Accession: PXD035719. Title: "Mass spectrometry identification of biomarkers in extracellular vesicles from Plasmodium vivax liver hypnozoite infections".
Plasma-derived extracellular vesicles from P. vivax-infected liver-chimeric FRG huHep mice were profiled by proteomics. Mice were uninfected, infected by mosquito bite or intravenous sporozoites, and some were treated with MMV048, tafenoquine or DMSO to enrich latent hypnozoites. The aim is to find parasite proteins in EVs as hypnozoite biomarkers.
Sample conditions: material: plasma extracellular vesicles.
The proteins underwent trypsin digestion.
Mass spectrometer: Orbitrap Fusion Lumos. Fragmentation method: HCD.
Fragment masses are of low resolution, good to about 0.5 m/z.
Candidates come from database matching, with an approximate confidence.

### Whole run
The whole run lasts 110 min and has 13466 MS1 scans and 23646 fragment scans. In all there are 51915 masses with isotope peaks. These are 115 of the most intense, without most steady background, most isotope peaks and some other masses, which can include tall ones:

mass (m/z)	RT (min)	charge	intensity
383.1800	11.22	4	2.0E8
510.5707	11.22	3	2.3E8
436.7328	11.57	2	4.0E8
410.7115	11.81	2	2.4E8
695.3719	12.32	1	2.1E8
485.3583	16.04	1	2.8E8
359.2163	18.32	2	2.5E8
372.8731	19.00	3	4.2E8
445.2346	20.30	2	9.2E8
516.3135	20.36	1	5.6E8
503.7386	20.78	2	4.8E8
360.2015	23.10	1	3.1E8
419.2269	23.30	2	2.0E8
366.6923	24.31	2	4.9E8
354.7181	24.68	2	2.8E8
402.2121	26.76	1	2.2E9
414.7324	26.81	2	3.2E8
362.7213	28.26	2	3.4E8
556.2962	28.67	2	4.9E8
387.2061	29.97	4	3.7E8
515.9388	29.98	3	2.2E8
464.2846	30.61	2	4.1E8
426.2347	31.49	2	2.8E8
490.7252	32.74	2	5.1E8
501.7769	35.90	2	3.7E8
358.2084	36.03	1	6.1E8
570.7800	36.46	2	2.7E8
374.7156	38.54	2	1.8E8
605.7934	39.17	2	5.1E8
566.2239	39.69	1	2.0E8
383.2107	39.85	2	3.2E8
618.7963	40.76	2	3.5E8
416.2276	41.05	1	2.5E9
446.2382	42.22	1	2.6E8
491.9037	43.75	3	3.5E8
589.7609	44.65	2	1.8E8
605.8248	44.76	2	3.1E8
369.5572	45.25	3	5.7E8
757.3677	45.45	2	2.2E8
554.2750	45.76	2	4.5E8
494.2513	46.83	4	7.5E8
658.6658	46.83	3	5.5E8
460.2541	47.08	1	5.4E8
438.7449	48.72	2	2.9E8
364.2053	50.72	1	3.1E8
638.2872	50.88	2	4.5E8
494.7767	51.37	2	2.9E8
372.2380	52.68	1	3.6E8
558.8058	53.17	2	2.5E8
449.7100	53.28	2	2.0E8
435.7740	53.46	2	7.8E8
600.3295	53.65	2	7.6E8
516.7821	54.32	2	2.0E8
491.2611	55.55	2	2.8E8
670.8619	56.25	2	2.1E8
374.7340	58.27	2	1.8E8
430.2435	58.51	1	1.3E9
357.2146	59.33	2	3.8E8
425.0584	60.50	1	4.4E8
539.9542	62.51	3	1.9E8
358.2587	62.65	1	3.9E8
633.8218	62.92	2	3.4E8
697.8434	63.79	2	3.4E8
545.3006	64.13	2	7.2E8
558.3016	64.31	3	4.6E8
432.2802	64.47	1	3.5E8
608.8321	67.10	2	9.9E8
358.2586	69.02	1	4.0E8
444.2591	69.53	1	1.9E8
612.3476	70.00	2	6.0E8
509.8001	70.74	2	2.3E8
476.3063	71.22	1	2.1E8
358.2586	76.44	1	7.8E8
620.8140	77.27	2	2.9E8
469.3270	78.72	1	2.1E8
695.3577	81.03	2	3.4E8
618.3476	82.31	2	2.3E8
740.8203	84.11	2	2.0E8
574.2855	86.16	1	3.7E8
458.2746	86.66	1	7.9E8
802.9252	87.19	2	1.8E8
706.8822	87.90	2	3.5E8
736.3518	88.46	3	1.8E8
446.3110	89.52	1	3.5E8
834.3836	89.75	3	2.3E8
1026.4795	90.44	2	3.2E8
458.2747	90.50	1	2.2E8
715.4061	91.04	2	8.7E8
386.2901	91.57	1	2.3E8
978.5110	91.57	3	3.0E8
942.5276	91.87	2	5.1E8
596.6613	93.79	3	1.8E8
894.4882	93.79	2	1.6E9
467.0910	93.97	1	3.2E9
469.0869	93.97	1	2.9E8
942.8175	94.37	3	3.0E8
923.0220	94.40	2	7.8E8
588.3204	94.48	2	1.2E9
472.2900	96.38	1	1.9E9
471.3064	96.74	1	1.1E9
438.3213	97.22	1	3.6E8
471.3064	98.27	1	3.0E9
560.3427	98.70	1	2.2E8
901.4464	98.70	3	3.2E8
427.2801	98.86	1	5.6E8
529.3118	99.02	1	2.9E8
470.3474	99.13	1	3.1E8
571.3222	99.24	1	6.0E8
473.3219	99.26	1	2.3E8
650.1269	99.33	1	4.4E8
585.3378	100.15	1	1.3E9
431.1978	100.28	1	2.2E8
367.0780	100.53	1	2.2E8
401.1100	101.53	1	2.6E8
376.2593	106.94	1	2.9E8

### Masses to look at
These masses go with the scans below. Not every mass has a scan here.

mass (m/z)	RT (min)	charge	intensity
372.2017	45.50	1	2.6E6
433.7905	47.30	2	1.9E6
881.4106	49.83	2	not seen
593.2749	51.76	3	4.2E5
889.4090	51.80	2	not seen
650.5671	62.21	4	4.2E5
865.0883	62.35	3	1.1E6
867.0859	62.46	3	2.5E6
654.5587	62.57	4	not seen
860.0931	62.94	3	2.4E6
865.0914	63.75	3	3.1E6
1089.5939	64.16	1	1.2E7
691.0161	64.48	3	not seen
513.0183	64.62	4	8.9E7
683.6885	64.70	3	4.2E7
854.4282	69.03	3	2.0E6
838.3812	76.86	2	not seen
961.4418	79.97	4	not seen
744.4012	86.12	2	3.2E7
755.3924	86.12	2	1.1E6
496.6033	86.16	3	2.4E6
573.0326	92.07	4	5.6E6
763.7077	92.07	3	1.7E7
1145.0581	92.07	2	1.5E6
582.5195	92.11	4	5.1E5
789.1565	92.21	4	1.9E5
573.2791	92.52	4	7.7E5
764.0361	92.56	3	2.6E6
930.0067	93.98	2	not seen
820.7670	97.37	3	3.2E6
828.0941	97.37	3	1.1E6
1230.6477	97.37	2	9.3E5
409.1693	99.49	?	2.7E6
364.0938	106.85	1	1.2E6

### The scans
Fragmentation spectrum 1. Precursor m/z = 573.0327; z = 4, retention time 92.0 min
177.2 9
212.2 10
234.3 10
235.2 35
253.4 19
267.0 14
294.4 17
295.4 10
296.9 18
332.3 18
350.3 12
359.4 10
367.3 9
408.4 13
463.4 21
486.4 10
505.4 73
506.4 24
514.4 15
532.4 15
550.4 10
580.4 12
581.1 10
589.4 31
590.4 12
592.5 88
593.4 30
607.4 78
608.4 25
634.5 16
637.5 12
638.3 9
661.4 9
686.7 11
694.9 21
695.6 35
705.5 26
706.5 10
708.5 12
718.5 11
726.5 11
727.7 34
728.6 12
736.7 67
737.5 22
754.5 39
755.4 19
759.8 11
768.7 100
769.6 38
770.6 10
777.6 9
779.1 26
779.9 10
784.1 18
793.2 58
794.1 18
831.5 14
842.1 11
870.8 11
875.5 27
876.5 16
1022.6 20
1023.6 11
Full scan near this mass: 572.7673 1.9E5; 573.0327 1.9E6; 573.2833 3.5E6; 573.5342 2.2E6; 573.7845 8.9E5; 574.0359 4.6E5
Interpreted peaks:
768.7: y13++
592.5: y5+
607.4: b6+
505.4: y4+
736.7: b13++
793.2: b14++
754.5: b7+
235.2: b2+
727.7: b13-H2O++
589.4: b6-H2O+
593.4: y5+ iso1
875.5: y8+
705.5: y6+
608.4: b6+ iso1
506.4: y4+ iso1
694.9: y12++
463.4: b4+
1022.6: y9+
253.4: y4++
755.4: b7+ iso1
332.3: b3-H2O+
784.1: b14-H2O++
296.9: y5++
294.4: y2+
876.5: y8+ iso1
634.5: b11++
408.4: y3+
637.5: y11++
590.4: b6-H2O+ iso1
350.3: b3+
580.4: y10++
870.8: y15++
726.5: a7+
1023.6: y9+ iso1
842.1: y14++
706.5: y6+ iso1
550.4: b5+
Proposed peptide: HPDLSGFFDNHFGLISPNFK
How sure: confident, 99%

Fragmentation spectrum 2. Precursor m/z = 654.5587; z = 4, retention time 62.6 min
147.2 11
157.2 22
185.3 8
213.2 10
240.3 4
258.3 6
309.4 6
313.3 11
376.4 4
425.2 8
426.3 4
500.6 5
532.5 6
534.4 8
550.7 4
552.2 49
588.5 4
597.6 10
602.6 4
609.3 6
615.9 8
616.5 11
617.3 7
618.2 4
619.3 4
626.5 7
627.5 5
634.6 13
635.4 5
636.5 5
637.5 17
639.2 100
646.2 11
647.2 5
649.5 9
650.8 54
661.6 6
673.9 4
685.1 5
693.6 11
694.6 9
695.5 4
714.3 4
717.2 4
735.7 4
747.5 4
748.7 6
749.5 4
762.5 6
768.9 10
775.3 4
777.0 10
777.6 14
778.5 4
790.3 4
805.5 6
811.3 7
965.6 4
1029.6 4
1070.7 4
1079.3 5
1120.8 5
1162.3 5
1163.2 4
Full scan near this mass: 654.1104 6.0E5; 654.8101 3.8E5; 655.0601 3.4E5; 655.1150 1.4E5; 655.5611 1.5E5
Interpreted peaks:
157.2: a2+
147.2: y1+
313.3: b3+
693.6: y13++
777.0: b13++
649.5: y6+
534.4: y5+
185.3: b2+
762.5: y7+
258.3: y2-NH3+
532.5: y10++
1120.8: b20++
376.4: y3+
Proposed peptide: AIQVYYNPDQPPKPGM[Oxidation]IDSATQK with a calcium ion in place of two protons (+37.947 Da); the site is not settled
How sure: tentative, 45%
Could also be: AIQVYYNPDQPPKP[Oxidation]GMIDSATQK with a calcium ion in place of two protons (+37.947 Da); the site is not settled (doubtful, 25%); AIQVYYNP[Oxidation]DQPPKPGMIDSATQK, carrying a calcium ion in place of two protons (+37.947 Da) at an undetermined site (doubtful, 10%); AIQVYYNPDQP[Oxidation]PKPGMIDSATQK plus a calcium ion in place of two protons (+37.947 Da), site not determined (doubtful, 5%); something unlisted (doubtful, 15%)
The peaks do not settle the modification site.

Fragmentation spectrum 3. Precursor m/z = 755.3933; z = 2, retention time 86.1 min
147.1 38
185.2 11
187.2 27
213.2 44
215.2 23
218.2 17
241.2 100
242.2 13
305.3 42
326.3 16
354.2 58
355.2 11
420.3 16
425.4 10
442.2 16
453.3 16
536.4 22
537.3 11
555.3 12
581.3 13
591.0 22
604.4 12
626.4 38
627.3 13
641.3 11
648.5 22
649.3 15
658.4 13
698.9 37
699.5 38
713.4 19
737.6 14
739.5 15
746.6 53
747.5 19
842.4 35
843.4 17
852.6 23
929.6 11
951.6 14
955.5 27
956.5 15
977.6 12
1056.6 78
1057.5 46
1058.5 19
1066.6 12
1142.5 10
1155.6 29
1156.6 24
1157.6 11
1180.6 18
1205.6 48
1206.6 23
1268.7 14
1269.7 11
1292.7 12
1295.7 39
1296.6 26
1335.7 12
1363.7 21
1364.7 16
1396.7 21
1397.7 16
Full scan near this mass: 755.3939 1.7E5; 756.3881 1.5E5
Interpreted peaks:
746.6: prec-H2O++
1205.6: b11+
305.3: y3+
1295.7: y12+
147.1: y1+
626.4: y6+
698.9: y13++
187.2: a2+
955.5: b9+
1296.6: y12+ iso1
852.6: y8+
1206.6: b11+ iso1
215.2: b2+
648.5: y12++
591.0: y11++
1396.7: y13+
1363.7: b13+
1180.6: y11+
218.2: y2+
1397.7: y13+ iso1
1364.7: b13+ iso1
442.2: y4+
739.5: y7+
956.5: b9+ iso1
951.6: y9+
658.4: b6+
627.3: y6+ iso1
1335.7: a13+
555.3: y5+
1066.6: y10+
1292.7: b12+
641.3: b6-NH3+
Proposed peptide: ITDNDVLIAIDSAK + a sodium ion in place of a proton (+21.982 Da) (site open)
How sure: fairly confident, 90%

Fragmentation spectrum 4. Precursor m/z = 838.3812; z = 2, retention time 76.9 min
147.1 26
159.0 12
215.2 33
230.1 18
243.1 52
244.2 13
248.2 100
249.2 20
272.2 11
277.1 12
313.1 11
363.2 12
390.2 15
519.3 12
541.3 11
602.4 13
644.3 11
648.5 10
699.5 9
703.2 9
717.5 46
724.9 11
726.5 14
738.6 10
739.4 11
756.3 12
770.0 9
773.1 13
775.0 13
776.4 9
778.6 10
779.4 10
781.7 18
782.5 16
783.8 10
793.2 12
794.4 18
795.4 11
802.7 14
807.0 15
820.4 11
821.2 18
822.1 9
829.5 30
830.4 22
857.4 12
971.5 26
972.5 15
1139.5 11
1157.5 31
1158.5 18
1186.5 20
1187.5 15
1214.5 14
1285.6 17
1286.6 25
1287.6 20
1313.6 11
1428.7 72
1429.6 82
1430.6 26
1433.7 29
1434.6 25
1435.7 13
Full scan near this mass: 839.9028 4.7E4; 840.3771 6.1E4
Interpreted peaks: none
Proposed peptide: unidentified

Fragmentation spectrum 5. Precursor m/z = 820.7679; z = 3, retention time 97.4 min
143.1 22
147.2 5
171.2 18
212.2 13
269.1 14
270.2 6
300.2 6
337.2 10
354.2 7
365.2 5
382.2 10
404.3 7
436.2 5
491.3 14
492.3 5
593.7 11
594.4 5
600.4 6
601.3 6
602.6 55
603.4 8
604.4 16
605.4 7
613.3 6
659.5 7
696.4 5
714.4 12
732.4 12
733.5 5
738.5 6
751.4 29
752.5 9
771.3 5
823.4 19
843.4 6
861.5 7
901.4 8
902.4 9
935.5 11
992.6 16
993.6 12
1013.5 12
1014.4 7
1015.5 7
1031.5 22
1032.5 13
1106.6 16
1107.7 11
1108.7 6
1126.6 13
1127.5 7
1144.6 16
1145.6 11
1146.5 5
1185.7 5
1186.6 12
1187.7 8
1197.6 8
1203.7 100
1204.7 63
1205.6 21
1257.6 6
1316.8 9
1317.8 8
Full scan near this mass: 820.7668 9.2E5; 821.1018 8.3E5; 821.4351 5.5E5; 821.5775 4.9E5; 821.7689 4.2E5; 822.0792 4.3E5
Interpreted peaks:
1203.7: y12+
1204.7: y12+ iso1
602.6: y12++
751.4: y7+
1031.5: b10+
143.1: a2+
171.2: b2+
1106.6: y11+
992.6: y10+
1144.6: b11+
604.4: y6+
491.3: y5+
1126.6: b11-H2O+
1032.5: b10+ iso1
1013.5: b10-H2O+
993.6: y10+ iso1
1186.6: y12-NH3+
935.5: y9+
1107.7: y11+ iso1
902.4: b9+
752.5: y7+ iso1
1316.8: y13+
1187.7: y12-NH3+ iso1
1317.8: y13+ iso1
1014.4: b10-H2O+ iso1
1127.5: b11-H2O+ iso1
605.4: y6+ iso1
404.3: y4+
1257.6: b12+
492.3: y5+ iso1
1185.7: y12-H2O+
147.2: y1+
771.3: b8-H2O+
Proposed peptide: GIETGSEDLEILPNGLAFISSGLK
How sure: confident, 99%

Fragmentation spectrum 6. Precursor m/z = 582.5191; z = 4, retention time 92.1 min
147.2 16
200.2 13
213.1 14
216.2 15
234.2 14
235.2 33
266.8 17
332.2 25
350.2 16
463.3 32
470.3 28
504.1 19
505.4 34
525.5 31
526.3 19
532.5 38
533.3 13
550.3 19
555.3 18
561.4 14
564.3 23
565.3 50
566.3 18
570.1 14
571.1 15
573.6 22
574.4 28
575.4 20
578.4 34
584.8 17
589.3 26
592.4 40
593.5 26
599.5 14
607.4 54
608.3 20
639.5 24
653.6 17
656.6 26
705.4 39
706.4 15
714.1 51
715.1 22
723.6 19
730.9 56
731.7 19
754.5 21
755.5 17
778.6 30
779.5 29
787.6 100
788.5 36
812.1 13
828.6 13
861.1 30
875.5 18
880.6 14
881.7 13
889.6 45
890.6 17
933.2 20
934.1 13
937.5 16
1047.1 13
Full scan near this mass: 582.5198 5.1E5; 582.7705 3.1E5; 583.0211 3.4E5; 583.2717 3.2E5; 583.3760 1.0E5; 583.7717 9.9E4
Interpreted peaks: none
Proposed peptide: unidentified

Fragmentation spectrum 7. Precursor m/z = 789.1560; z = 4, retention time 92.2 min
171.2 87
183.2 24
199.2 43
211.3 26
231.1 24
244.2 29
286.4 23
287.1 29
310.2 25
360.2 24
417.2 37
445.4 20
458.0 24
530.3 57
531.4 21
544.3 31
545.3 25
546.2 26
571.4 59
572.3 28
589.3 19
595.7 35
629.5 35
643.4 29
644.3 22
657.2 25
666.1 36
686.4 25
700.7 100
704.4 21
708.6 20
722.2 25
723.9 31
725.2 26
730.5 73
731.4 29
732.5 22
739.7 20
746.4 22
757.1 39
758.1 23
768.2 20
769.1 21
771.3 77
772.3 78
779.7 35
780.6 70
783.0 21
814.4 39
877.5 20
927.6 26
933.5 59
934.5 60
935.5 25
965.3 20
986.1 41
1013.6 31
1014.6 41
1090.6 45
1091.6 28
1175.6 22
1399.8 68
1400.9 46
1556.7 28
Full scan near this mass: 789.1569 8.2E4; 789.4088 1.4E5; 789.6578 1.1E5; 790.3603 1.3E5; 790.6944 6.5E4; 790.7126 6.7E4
Interpreted peaks:
700.7: y12++ or b12++
171.2: a2+
1399.8: y12+ or b12+
571.4: y5+
1090.6: y9+
199.2: b2+
986.1: y25+++
814.4: y7+
757.1: y13++
595.7: y10++
643.4: b11++
1091.6: y9+ iso1
572.3: y5+ iso1
927.6: y8+
686.4: y6+
286.4: y5++ or b3+
739.7: y19+++
Proposed peptide: VVSM[Oxidation]DENFHPLNELIPLVYIQDPKGNR
How sure: confident, 98%

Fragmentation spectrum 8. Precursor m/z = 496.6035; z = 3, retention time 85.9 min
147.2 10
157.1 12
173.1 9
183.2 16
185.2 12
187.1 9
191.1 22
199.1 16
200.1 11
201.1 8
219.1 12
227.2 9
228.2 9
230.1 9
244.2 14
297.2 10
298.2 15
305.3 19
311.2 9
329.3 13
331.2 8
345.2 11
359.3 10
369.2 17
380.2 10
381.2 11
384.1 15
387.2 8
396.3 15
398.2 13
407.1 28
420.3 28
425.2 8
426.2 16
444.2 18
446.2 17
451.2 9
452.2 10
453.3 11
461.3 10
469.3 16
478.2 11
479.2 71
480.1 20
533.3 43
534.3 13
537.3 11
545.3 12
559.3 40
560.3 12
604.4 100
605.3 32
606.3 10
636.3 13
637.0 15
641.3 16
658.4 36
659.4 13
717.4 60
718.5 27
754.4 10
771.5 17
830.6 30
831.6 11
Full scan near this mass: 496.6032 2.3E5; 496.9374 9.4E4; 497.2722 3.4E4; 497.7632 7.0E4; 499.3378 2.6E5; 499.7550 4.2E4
Relative to scan 3, the neutral mass is about 21.98 Da lighter. The peaks in common include scan 3's b6+, y1+ and y3+. Shifted by that mass: scan 3's y4+ to 420.3, y5+ to 533.3, y6+ to 604.4, y7+ to 717.4, y8+ to 830.6.
Interpreted peaks:
604.4: y6+
717.4: y7+
533.3: y5+
559.3: b5+
658.4: b6+
605.3: y6+ iso1
830.6: y8+
420.3: y4+
718.5: y7+ iso1
305.3: y3+
444.2: b4+
771.5: b7+
641.3: b6-NH3+
426.2: b4-H2O+
659.4: b6+ iso1
534.3: y5+ iso1
560.3: b5+ iso1
831.6: y8+ iso1
478.2: b9++
147.2: y1+
359.3: y7++
Proposed peptide: ITDNDVLIAIDSAK
How sure: confident, 99%

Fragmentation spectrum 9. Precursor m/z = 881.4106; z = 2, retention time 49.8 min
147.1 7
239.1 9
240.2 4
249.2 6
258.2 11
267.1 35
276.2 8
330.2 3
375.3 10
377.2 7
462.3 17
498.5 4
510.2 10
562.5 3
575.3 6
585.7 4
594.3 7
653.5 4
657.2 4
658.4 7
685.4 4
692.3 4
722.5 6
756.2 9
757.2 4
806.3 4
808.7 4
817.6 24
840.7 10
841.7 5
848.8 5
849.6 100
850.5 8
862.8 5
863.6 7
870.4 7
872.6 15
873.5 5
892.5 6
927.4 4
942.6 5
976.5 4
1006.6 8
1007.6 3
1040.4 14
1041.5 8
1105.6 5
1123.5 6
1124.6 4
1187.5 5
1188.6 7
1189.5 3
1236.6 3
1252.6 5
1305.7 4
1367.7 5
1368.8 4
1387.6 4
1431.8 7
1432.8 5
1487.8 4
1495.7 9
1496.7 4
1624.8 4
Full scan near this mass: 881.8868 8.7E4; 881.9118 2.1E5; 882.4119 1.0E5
Interpreted peaks:
267.1: b2+
817.6: y7-H2O+
462.3: y4+
872.6: prec-H2O++
1040.4: b9+
258.2: y2-H2O+
510.2: b4+
375.3: y3+
1495.7: y13+
756.2: b6+
239.1: a2+
1006.6: y9+
276.2: y2+
1041.5: b9+ iso1
870.4: b7+
377.2: b3-H2O+
147.1: y1+
249.2: b2-H2O+
892.5: y8+
575.3: y5+
722.5: y6+
1105.6: y10+
1187.5: b10+
1367.7: y12+
1252.6: y11+
757.2: b6+ iso1
1368.8: y12+ iso1
1624.8: y14+
657.2: b5+
1496.7: y13+ iso1
927.4: b8+
1387.6: b12+
1007.6: y9+ iso1
Proposed peptide: HEQDM[Oxidation]VNGIM[Oxidation]LSVEK
How sure: confident, 99%

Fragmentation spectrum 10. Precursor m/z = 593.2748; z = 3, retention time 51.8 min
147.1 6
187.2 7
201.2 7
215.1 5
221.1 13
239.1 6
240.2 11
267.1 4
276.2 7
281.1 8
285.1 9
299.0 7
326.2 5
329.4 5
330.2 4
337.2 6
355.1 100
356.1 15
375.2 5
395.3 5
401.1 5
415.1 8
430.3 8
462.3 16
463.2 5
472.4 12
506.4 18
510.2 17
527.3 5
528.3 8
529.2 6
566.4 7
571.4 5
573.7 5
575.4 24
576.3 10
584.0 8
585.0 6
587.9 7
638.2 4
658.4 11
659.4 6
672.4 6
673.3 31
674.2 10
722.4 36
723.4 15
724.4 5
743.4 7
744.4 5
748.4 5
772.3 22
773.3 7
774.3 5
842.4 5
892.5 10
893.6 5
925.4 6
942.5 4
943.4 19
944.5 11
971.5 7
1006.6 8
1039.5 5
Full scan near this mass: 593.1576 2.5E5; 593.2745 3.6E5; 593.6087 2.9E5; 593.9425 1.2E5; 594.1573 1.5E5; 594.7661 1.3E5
Against scan 9, the neutral mass is about 16.00 Da heavier. Shared peaks include scan 9's y1+, y2+, y3+, y4+, y5+, y6+, y8+ and y9+. Moved by the same mass: scan 9's b5+ to 673.3, b6+ to 772.3, b8+ to 943.4.
Interpreted peaks:
722.4: y6+
673.3: b5+
575.4: y5+
772.3: b6+
943.4: b8+
510.2: b4+
462.3: y4+
723.4: y6+ iso1
472.4: b8++
944.5: b8+ iso1
674.2: b5+ iso1
892.5: y8+
576.3: y5+ iso1
1006.6: y9+
276.2: y2+
773.3: b6+ iso1
337.2: b5++
925.4: b8-H2O+
147.1: y1+
239.1: a2+
893.6: y8+ iso1
395.3: b3+
375.2: y3+
1039.5: b9-NH3+
267.1: b2+
Proposed peptide: HEQDM[Dioxidation]VNGIM[Oxidation]LSVEK
How sure: fairly confident, 90%

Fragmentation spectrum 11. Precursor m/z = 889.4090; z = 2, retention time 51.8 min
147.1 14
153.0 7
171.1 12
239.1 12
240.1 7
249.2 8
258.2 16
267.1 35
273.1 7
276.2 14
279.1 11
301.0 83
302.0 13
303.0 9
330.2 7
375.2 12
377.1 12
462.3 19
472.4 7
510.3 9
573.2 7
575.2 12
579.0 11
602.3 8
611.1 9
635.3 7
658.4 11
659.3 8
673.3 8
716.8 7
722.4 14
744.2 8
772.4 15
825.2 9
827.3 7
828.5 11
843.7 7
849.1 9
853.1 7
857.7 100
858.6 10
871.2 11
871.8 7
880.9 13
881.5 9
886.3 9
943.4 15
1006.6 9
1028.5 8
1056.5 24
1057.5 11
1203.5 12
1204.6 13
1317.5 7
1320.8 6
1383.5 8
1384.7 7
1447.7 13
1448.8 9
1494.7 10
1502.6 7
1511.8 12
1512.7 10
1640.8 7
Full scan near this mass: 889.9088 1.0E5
Same neutral mass as scan 10, at another charge and at about the same time. The peaks in common include that scan's b8++, y1+, y2+, y3+, y4+, y5+, y6+ and y9+.
Interpreted peaks:
267.1: b2+
1056.5: b9+
462.3: y4+
258.2: y2-H2O+
772.4: b6+
943.4: b8+
722.4: y6+
147.1: y1+
276.2: y2+
377.1: b3-H2O+
575.2: y5+
375.2: y3+
1511.8: y13+
1203.5: b10+
239.1: a2+
1057.5: b9+ iso1
1494.7: y13-NH3+
1512.7: y13+ iso1
510.3: b4+
1006.6: y9+
886.3: b7+
249.2: b2-H2O+
1028.5: a9+
673.3: b5+
602.3: b10++
1502.6: b13+
472.4: b8++
1640.8: y14+
Proposed peptide: HEQDM[Dioxidation]VNGIM[Oxidation]LSVEK
How sure: fairly confident, 90%

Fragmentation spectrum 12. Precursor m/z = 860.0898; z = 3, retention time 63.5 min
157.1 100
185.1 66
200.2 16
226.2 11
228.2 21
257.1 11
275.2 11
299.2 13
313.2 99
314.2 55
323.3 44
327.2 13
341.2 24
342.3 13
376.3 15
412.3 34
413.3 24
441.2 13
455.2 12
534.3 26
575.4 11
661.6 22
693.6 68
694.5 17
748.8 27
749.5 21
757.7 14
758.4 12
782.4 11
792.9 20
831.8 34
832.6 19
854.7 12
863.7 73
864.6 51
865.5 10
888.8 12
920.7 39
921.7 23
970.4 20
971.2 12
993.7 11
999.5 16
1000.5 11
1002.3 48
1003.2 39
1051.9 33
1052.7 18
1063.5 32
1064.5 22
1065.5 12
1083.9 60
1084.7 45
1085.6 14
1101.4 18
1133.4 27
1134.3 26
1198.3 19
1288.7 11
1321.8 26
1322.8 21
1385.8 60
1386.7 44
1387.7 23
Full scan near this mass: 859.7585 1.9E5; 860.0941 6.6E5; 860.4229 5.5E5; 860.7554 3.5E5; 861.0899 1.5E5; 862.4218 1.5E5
Interpreted peaks:
157.1: a2+
313.2: b3+
863.7: y16++
693.6: y13++
185.1: b2+
1083.9: y19++
1385.8: y13+
1002.3: y18++
1386.7: y13+ iso1
920.7: y17++
412.3: b4+
1063.5: y10+
534.3: y5+
376.3: y3+
1288.7: y12+
993.7: y18-H2O++
275.2: y2+
575.4: b5+
Proposed peptide: AIQVYYNPDQ[Deamidated]PPKPGM[Oxidation]IDSATQK
How sure: tentative, 40%
Could also be: AIQVYYN[Deamidated]PDQPPKPGM[Oxidation]IDSATQK (doubtful, 35%); AIQVYYNPDQ[Deamidated]PPKP[Oxidation]GMIDSATQK (doubtful, 15%)
The peaks do not settle the modification site.

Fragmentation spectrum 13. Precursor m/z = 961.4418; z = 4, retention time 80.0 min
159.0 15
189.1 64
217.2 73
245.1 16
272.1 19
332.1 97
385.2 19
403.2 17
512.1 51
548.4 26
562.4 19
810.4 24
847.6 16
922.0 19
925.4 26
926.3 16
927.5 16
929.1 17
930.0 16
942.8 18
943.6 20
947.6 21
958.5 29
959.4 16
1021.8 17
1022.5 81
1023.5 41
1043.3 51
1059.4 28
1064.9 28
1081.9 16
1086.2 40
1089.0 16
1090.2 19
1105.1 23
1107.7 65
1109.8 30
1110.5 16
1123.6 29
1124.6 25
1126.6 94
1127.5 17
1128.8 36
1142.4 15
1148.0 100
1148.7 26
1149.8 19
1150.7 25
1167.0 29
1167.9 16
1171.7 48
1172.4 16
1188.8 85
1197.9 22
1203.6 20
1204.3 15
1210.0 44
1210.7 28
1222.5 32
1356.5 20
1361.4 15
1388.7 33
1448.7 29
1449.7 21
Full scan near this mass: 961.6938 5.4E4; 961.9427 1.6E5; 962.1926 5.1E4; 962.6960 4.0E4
Interpreted peaks:
332.1: b3+
1022.5: y8+
217.2: b2+
1107.7: b21-H2O++
189.1: a2+
1043.3: b20++
512.1: y8++
1171.7: y31+++
1210.0: y32+++
1023.5: y8+ iso1
1086.2: y27+++
1128.8: y29+++
1222.5: y10+
1109.8: y28+++
1448.7: y12+
1123.6: y9+
548.4: y4+
925.4: y7+
810.4: y6+
1449.7: y12+ iso1
562.4: y9++
385.2: y3+ or b4-H2O+
272.1: y2+
403.2: b4+
926.3: y7+ iso1
Proposed peptide: SEDAGGAEGETPHMLLRPHVFM[Dioxidation]PEVTPDM[Oxidation]DYLPR
How sure: leaning, 65%
Could also be: SEDAGGAEGETPHM[Dioxidation]LLRPHVFMPEVTPDM[Oxidation]DYLPR (doubtful, 15%); something unlisted (doubtful, 20%)
The peaks do not settle the modification site.

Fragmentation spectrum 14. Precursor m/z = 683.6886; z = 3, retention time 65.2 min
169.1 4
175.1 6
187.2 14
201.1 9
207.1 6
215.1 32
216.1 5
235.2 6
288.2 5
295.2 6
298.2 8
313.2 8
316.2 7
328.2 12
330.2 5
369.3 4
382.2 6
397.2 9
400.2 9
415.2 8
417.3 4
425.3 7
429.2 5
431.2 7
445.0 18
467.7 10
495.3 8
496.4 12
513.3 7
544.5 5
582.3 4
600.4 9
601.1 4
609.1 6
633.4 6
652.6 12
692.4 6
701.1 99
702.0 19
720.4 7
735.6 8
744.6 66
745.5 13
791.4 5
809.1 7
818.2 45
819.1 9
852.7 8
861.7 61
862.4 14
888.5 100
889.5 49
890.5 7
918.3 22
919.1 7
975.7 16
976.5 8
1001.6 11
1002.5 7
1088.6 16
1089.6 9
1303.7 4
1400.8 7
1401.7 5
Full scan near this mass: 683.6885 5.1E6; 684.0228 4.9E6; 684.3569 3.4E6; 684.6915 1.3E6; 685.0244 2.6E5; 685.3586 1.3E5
Interpreted peaks:
888.5: y8+
701.1: y13++
744.6: y14++
861.7: y16++
889.5: y8+ iso1
818.2: y15++
215.1: b2+
918.3: y17++
445.0: y8++
975.7: y18++
1088.6: y10+
187.2: a2+
496.4: y4+
328.2: b3+
652.6: y12++
1001.6: y9+
467.7: y13+++
397.2: b4-H2O+
1089.6: y10+ iso1
415.2: b4+
735.6: y14-H2O++
425.3: y3+
720.4: y6+
1400.8: y13+
1002.5: y9+ iso1
809.1: y15-H2O++
175.1: y1+
633.4: y5+
609.1: y11++
288.2: y2+
791.4: y7+
1401.7: y13+ iso1
1303.7: y12+
Proposed peptide: VDLSFSPSQSLPASHAHLR
How sure: confident, 99%

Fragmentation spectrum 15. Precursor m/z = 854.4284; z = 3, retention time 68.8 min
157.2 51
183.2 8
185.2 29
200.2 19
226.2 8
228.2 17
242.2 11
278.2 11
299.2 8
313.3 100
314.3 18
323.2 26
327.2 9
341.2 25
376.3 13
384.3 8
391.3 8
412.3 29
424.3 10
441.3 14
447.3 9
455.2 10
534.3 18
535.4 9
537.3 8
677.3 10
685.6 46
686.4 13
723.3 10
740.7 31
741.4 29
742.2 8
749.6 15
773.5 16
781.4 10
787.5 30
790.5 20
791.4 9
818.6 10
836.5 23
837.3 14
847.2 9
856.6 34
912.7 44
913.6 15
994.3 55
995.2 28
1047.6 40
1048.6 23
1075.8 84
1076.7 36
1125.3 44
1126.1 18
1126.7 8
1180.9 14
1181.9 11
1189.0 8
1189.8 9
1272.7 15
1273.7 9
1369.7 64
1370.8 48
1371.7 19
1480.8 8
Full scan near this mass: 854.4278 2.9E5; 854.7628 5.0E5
Interpreted peaks:
313.3: b3+
1075.8: y19++
1369.7: y13+
994.3: y18++
157.2: a2+
1370.8: y13+ iso1
685.6: y13++
912.7: y17++
1125.3: y20++
1047.6: y10+
412.3: b4+
185.2: b2+
1048.6: y10+ iso1
534.3: y5+
749.6: y14++
1272.7: y12+
376.3: y3+
1273.7: y12+ iso1
447.3: y4+
384.3: a4+
1480.8: y14-NH3+
1189.0: y21++
Proposed peptide: AIQVYYNPDQPPKPGMIDSATQK
How sure: confident, 99%

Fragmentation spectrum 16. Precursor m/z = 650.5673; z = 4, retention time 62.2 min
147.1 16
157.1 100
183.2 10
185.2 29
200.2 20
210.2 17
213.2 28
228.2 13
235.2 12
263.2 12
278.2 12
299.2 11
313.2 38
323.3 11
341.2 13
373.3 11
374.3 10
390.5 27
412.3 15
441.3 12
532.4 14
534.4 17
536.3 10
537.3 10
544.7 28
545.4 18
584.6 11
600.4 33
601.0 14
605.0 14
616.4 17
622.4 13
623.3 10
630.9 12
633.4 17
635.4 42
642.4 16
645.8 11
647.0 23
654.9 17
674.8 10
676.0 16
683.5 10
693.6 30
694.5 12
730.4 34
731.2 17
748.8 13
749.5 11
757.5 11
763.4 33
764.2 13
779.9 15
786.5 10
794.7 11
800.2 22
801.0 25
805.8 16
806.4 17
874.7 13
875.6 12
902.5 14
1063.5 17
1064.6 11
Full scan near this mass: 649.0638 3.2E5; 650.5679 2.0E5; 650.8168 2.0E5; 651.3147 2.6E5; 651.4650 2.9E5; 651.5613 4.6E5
Interpreted peaks: none
Proposed peptide: unassigned

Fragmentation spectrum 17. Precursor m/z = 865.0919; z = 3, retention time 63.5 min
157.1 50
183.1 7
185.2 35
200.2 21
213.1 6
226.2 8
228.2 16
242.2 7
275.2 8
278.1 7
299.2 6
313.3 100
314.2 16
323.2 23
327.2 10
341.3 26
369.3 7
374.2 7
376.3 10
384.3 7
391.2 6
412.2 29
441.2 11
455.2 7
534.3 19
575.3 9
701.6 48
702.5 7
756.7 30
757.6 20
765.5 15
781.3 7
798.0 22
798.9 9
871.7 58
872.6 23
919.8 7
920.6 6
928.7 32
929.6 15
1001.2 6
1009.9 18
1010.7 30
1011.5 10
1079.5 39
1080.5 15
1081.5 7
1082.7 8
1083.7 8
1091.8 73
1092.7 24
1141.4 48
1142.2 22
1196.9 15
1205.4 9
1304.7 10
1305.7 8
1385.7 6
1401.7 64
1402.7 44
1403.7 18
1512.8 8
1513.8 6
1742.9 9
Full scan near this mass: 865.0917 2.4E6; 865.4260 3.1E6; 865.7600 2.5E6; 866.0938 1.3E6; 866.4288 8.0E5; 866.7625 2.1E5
Against scan 15, this peptide measures about 31.99 Da heavier. Shared peaks include that scan's b2+, b3+, b4+, y3+ and y5+. Moved by the same mass, divided by the ion's charge: scan 15's y10+ to 1079.5, y12+ to 1304.7, y13+ to 1401.7, y13++ to 701.6, y14++ to 765.5.
Interpreted peaks:
313.3: b3+
1091.8: y19++
1401.7: y13+
871.7: y16++
157.1: a2+
1141.4: y20++
701.6: y13++
1402.7: y13+ iso1
1079.5: y10+
185.2: b2+
928.7: y17++
412.2: b4+
798.0: y21-H2O+++ or y21-NH3+++
534.3: y5+
1009.9: y18++
765.5: y14++
1080.5: y10+ iso1
376.3: y3+
1304.7: y12+
575.3: b5+
1205.4: y21++
1512.8: y14-NH3+
1082.7: y19-H2O++
1305.7: y12+ iso1
275.2: y2+
384.3: a4+
455.2: y8++
1513.8: y14-NH3+ iso1
1001.2: y18-H2O++
Proposed peptide: AIQVYYNPDQPPKP[Oxidation]GM[Oxidation]IDSATQK
How sure: leaning, 70%
Could also be: something unlisted (doubtful, 30%)

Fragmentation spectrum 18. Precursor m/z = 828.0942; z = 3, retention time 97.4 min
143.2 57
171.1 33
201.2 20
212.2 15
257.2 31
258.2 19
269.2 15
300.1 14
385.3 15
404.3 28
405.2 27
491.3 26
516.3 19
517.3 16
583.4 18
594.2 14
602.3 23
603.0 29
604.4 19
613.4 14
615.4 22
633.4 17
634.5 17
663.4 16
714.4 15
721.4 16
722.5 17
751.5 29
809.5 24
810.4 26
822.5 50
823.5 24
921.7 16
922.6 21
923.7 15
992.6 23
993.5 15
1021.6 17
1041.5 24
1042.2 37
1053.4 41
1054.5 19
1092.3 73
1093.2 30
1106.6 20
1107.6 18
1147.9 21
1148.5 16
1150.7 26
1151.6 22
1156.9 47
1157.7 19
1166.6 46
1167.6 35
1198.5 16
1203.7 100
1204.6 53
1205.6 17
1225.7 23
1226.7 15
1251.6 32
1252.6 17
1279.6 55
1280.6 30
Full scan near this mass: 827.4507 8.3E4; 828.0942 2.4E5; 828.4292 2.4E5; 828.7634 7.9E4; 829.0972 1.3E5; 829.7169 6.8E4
Relative to scan 5, this peptide measures about 21.98 Da heavier. Recurring here: that scan's y4+, y5+, y6+, y7+, y10+, y11+, y12+ and y12++. Moved by the same mass: that scan's b10+ to 1053.4, b11+ to 1166.6, b12+ to 1279.6.
Interpreted peaks:
1203.7: y12+
1092.3: y21++
143.2: a2+
1279.6: b12+
1204.6: y12+ iso1
822.5: y8+
1156.9: y22++
1166.6: b11+
1053.4: b10+
1167.6: b11+ iso1
171.1: b2+
1280.6: b12+ iso1
751.5: y7+
404.3: y4+
491.3: y5+
1041.5: y20++
823.5: y8+ iso1
602.3: y12++
992.6: y10+
1106.6: y11+
1054.5: b10+ iso1
604.4: y6+
1148.5: b11-H2O+
993.5: y10+ iso1
300.1: b3+
Proposed peptide: GIETGSEDLEILPNGLAFISSGLK, carrying a sodium ion in place of a proton (+21.982 Da) at an undetermined site
How sure: fairly confident, 90%

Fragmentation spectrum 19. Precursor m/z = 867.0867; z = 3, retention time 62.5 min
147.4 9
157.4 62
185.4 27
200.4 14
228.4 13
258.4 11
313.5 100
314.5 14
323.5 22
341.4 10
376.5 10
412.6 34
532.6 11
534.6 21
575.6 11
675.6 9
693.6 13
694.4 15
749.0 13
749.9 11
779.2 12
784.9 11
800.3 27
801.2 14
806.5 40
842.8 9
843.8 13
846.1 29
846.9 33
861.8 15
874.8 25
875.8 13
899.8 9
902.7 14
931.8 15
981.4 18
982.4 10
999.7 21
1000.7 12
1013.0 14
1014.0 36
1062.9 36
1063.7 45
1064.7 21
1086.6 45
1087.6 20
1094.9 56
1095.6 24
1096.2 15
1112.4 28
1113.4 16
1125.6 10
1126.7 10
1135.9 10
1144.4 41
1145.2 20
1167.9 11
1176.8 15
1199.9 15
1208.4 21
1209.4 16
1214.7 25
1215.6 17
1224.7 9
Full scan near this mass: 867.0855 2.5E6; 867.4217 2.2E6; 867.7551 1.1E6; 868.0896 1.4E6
Compared with scan 15, this peptide measures about 37.97 Da heavier. Recurring here: scan 15's b2+, b3+, b4+, y3+ and y5+. Moved by the same mass, divided by the ion's charge: that scan's y19++ to 1094.9, y20++ to 1144.4, y21++ to 1208.4.
Interpreted peaks:
313.5: b3+
157.4: a2+
1094.9: y19++
1086.6: b9+
1063.7: y10+
1144.4: y20++
412.6: b4+
846.1: b15++
185.4: b2+
874.8: y16++
1214.7: b10+
1208.4: y21++
1064.7: y10+ iso1
534.6: y5+
1087.6: b9+ iso1
1215.6: b10+ iso1
931.8: y17++ or b8-H2O+
843.8: y22+++
693.6: y13++
532.6: y10++
575.6: b5+
258.4: y2-NH3+
376.5: y3+
147.4: y1+
Proposed peptide: AIQVYYNPDQPPKPGM[Oxidation]IDSATQK and a sodium ion in place of a proton (+21.982 Da), position not fixed by the fragments
How sure: leaning, 70%
Could also be: AIQVYYNPDQPPKP[Oxidation]GMIDSATQK, carrying a sodium ion in place of a proton (+21.982 Da) at an undetermined site (doubtful, 20%)
The peaks do not settle the modification site.

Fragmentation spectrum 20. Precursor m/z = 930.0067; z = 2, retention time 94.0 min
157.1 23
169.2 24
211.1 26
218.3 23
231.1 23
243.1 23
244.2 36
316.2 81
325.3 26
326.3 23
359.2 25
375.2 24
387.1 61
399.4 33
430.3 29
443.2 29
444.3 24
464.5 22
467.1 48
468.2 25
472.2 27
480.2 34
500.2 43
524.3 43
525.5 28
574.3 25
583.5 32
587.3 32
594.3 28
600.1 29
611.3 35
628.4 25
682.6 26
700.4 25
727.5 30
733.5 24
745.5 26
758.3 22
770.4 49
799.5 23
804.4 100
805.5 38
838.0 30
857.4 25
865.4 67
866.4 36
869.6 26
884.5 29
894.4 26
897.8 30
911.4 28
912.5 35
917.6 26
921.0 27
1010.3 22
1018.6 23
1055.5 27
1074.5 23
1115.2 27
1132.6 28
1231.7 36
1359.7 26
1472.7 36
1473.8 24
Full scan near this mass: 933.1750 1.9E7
Interpreted peaks:
804.4: y7+
316.2: b3+
387.1: b4+
500.2: b5+
805.5: y7+ iso1
1231.7: y11+
1472.7: y13+
611.3: b6-NH3+
480.2: y4+
727.5: b7+
1132.6: y10+
594.3: y5+
472.2: a5+
921.0: prec-H2O++
1055.5: b10+
1359.7: y12+
894.4: y16++
917.6: y8+
628.4: b6+
359.2: a4+
169.2: b2+
1473.8: y13+ iso1
218.3: y2+
1018.6: y9+
Proposed peptide: APFALQVNTLPLNFDKA
How sure: confident, 99%

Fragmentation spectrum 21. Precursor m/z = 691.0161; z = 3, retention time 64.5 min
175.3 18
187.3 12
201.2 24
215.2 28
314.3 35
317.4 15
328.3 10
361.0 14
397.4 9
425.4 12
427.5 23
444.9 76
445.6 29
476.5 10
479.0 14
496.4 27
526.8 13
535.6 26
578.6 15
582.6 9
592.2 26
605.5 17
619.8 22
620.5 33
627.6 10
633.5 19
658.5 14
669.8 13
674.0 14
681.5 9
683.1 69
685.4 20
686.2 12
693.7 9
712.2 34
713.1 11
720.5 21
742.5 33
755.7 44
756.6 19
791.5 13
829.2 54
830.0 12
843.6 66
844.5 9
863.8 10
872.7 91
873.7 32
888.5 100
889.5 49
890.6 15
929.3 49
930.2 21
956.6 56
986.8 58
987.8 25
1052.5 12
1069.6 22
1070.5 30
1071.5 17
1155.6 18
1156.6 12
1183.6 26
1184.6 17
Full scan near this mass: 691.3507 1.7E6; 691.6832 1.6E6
Interpreted peaks: none
Proposed peptide: not identified

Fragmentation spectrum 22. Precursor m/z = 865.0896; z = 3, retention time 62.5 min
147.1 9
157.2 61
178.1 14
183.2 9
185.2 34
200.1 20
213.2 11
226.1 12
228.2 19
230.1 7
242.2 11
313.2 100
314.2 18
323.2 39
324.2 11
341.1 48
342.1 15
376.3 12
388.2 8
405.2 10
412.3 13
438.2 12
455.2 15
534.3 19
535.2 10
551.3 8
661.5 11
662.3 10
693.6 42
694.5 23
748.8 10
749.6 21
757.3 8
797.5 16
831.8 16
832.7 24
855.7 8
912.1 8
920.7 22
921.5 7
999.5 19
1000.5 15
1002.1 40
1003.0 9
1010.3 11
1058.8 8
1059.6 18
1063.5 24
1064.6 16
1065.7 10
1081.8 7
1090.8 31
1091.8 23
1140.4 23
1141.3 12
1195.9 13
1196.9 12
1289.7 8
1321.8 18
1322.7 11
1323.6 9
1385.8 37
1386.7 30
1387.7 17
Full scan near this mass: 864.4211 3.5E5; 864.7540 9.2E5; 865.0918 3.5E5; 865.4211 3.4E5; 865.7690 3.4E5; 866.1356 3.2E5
Interpreted peaks:
313.2: b3+
157.2: a2+
693.6: y13++
1385.8: y13+
185.2: b2+
1386.7: y13+ iso1
1063.5: y10+
534.3: y5+
1064.6: y10+ iso1
412.3: b4+
376.3: y3+
1010.3: y18++
147.1: y1+
Proposed peptide: AIQVYYNP[Oxidation]DQPPKPGM[Oxidation]IDSATQK
How sure: tentative, 45%
Could also be: AIQVYYNP[Oxidation]DQPPKP[Oxidation]GMIDSATQK (doubtful, 15%); something unlisted (tentative, 40%)
The peaks do not settle the modification site.

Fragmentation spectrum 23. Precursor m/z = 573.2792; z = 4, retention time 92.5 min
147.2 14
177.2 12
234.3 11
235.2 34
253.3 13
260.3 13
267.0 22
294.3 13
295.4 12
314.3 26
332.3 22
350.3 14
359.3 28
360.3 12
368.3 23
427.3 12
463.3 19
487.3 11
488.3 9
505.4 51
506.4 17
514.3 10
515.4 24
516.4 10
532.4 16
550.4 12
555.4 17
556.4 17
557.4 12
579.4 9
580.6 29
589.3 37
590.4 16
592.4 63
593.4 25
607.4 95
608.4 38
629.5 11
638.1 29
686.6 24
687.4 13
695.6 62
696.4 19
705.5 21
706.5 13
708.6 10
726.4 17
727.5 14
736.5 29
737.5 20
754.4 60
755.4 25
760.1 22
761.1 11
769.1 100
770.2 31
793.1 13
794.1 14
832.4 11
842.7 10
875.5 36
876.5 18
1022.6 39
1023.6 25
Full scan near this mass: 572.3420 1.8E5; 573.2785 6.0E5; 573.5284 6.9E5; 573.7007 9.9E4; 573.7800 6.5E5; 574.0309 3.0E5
Against scan 1, the neutral mass is about 0.99 Da heavier. Shared peaks include scan 1's y4+, y4++, y5+, y6+, y8+, y9+, y10++ and y13++.
Interpreted peaks:
769.1: y13++
607.4: b6+
592.4: y5+
695.6: y12++
754.4: b7+
505.4: y4+
1022.6: y9+
608.4: b6+ iso1
589.3: b6-H2O+
875.5: y8+
235.2: b2+
638.1: y11++
580.6: y10++
755.4: b7+ iso1
1023.6: y9+ iso1
593.4: y5+ iso1
705.5: y6+
463.3: b4+
876.5: y8+ iso1
726.4: a7+
506.4: y4+ iso1
590.4: b6-H2O+ iso1
350.3: b3+
147.2: y1+
253.3: y4++
294.3: y2+
550.4: b5+
487.3: y4-H2O+
842.7: y14++
708.6: b12++
579.4: a6+
Proposed peptide: HPDLSGFFDN[Deamidated]HFGLISPNFK
How sure: fairly confident, 90%

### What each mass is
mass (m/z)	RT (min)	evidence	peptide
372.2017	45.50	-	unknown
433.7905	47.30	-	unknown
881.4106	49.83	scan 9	HEQDM[Oxidation]VNGIM[Oxidation]LSVEK
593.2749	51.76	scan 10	HEQDM[Dioxidation]VNGIM[Oxidation]LSVEK
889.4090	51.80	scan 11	HEQDM[Dioxidation]VNGIM[Oxidation]LSVEK
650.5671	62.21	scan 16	unknown
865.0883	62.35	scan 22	AIQVYYNP[Oxidation]DQPPKPGM[Oxidation]IDSATQK (only a guess)
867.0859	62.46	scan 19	AIQVYYNPDQPPKPGM[Oxidation]IDSATQK, carrying a sodium ion in place of a proton (+21.982 Da) at an undetermined site (site uncertain)
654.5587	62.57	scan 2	AIQVYYNPDQPPKPGM[Oxidation]IDSATQK with a calcium ion in place of two protons (+37.947 Da); the site is not settled (site uncertain)
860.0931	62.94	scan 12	AIQVYYNPDQ[Deamidated]PPKPGM[Oxidation]IDSATQK (site uncertain)
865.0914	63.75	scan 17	AIQVYYNPDQPPKP[Oxidation]GM[Oxidation]IDSATQK (uncertain)
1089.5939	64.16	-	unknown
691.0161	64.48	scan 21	unknown
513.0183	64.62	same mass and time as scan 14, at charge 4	VDLSFSPSQSLPASHAHLR
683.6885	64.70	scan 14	VDLSFSPSQSLPASHAHLR
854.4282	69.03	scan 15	AIQVYYNPDQPPKPGMIDSATQK
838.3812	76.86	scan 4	unknown
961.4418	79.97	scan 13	SEDAGGAEGETPHMLLRPHVFM[Dioxidation]PEVTPDM[Oxidation]DYLPR (uncertain)
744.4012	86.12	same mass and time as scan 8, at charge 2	ITDNDVLIAIDSAK
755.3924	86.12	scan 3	ITDNDVLIAIDSAK + a sodium ion in place of a proton (+21.982 Da) (site open)
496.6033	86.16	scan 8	ITDNDVLIAIDSAK
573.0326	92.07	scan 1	HPDLSGFFDNHFGLISPNFK
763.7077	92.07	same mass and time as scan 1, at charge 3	HPDLSGFFDNHFGLISPNFK
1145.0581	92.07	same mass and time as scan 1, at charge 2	HPDLSGFFDNHFGLISPNFK
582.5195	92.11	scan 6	unknown
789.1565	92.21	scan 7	VVSM[Oxidation]DENFHPLNELIPLVYIQDPKGNR
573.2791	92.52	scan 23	HPDLSGFFDN[Deamidated]HFGLISPNFK
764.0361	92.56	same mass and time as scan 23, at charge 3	HPDLSGFFDN[Deamidated]HFGLISPNFK
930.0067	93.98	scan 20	APFALQVNTLPLNFDKA
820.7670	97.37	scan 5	GIETGSEDLEILPNGLAFISSGLK
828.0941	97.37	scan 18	GIETGSEDLEILPNGLAFISSGLK with a sodium ion in place of a proton (+21.982 Da) (unlocalised)
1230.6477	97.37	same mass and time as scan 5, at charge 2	GIETGSEDLEILPNGLAFISSGLK
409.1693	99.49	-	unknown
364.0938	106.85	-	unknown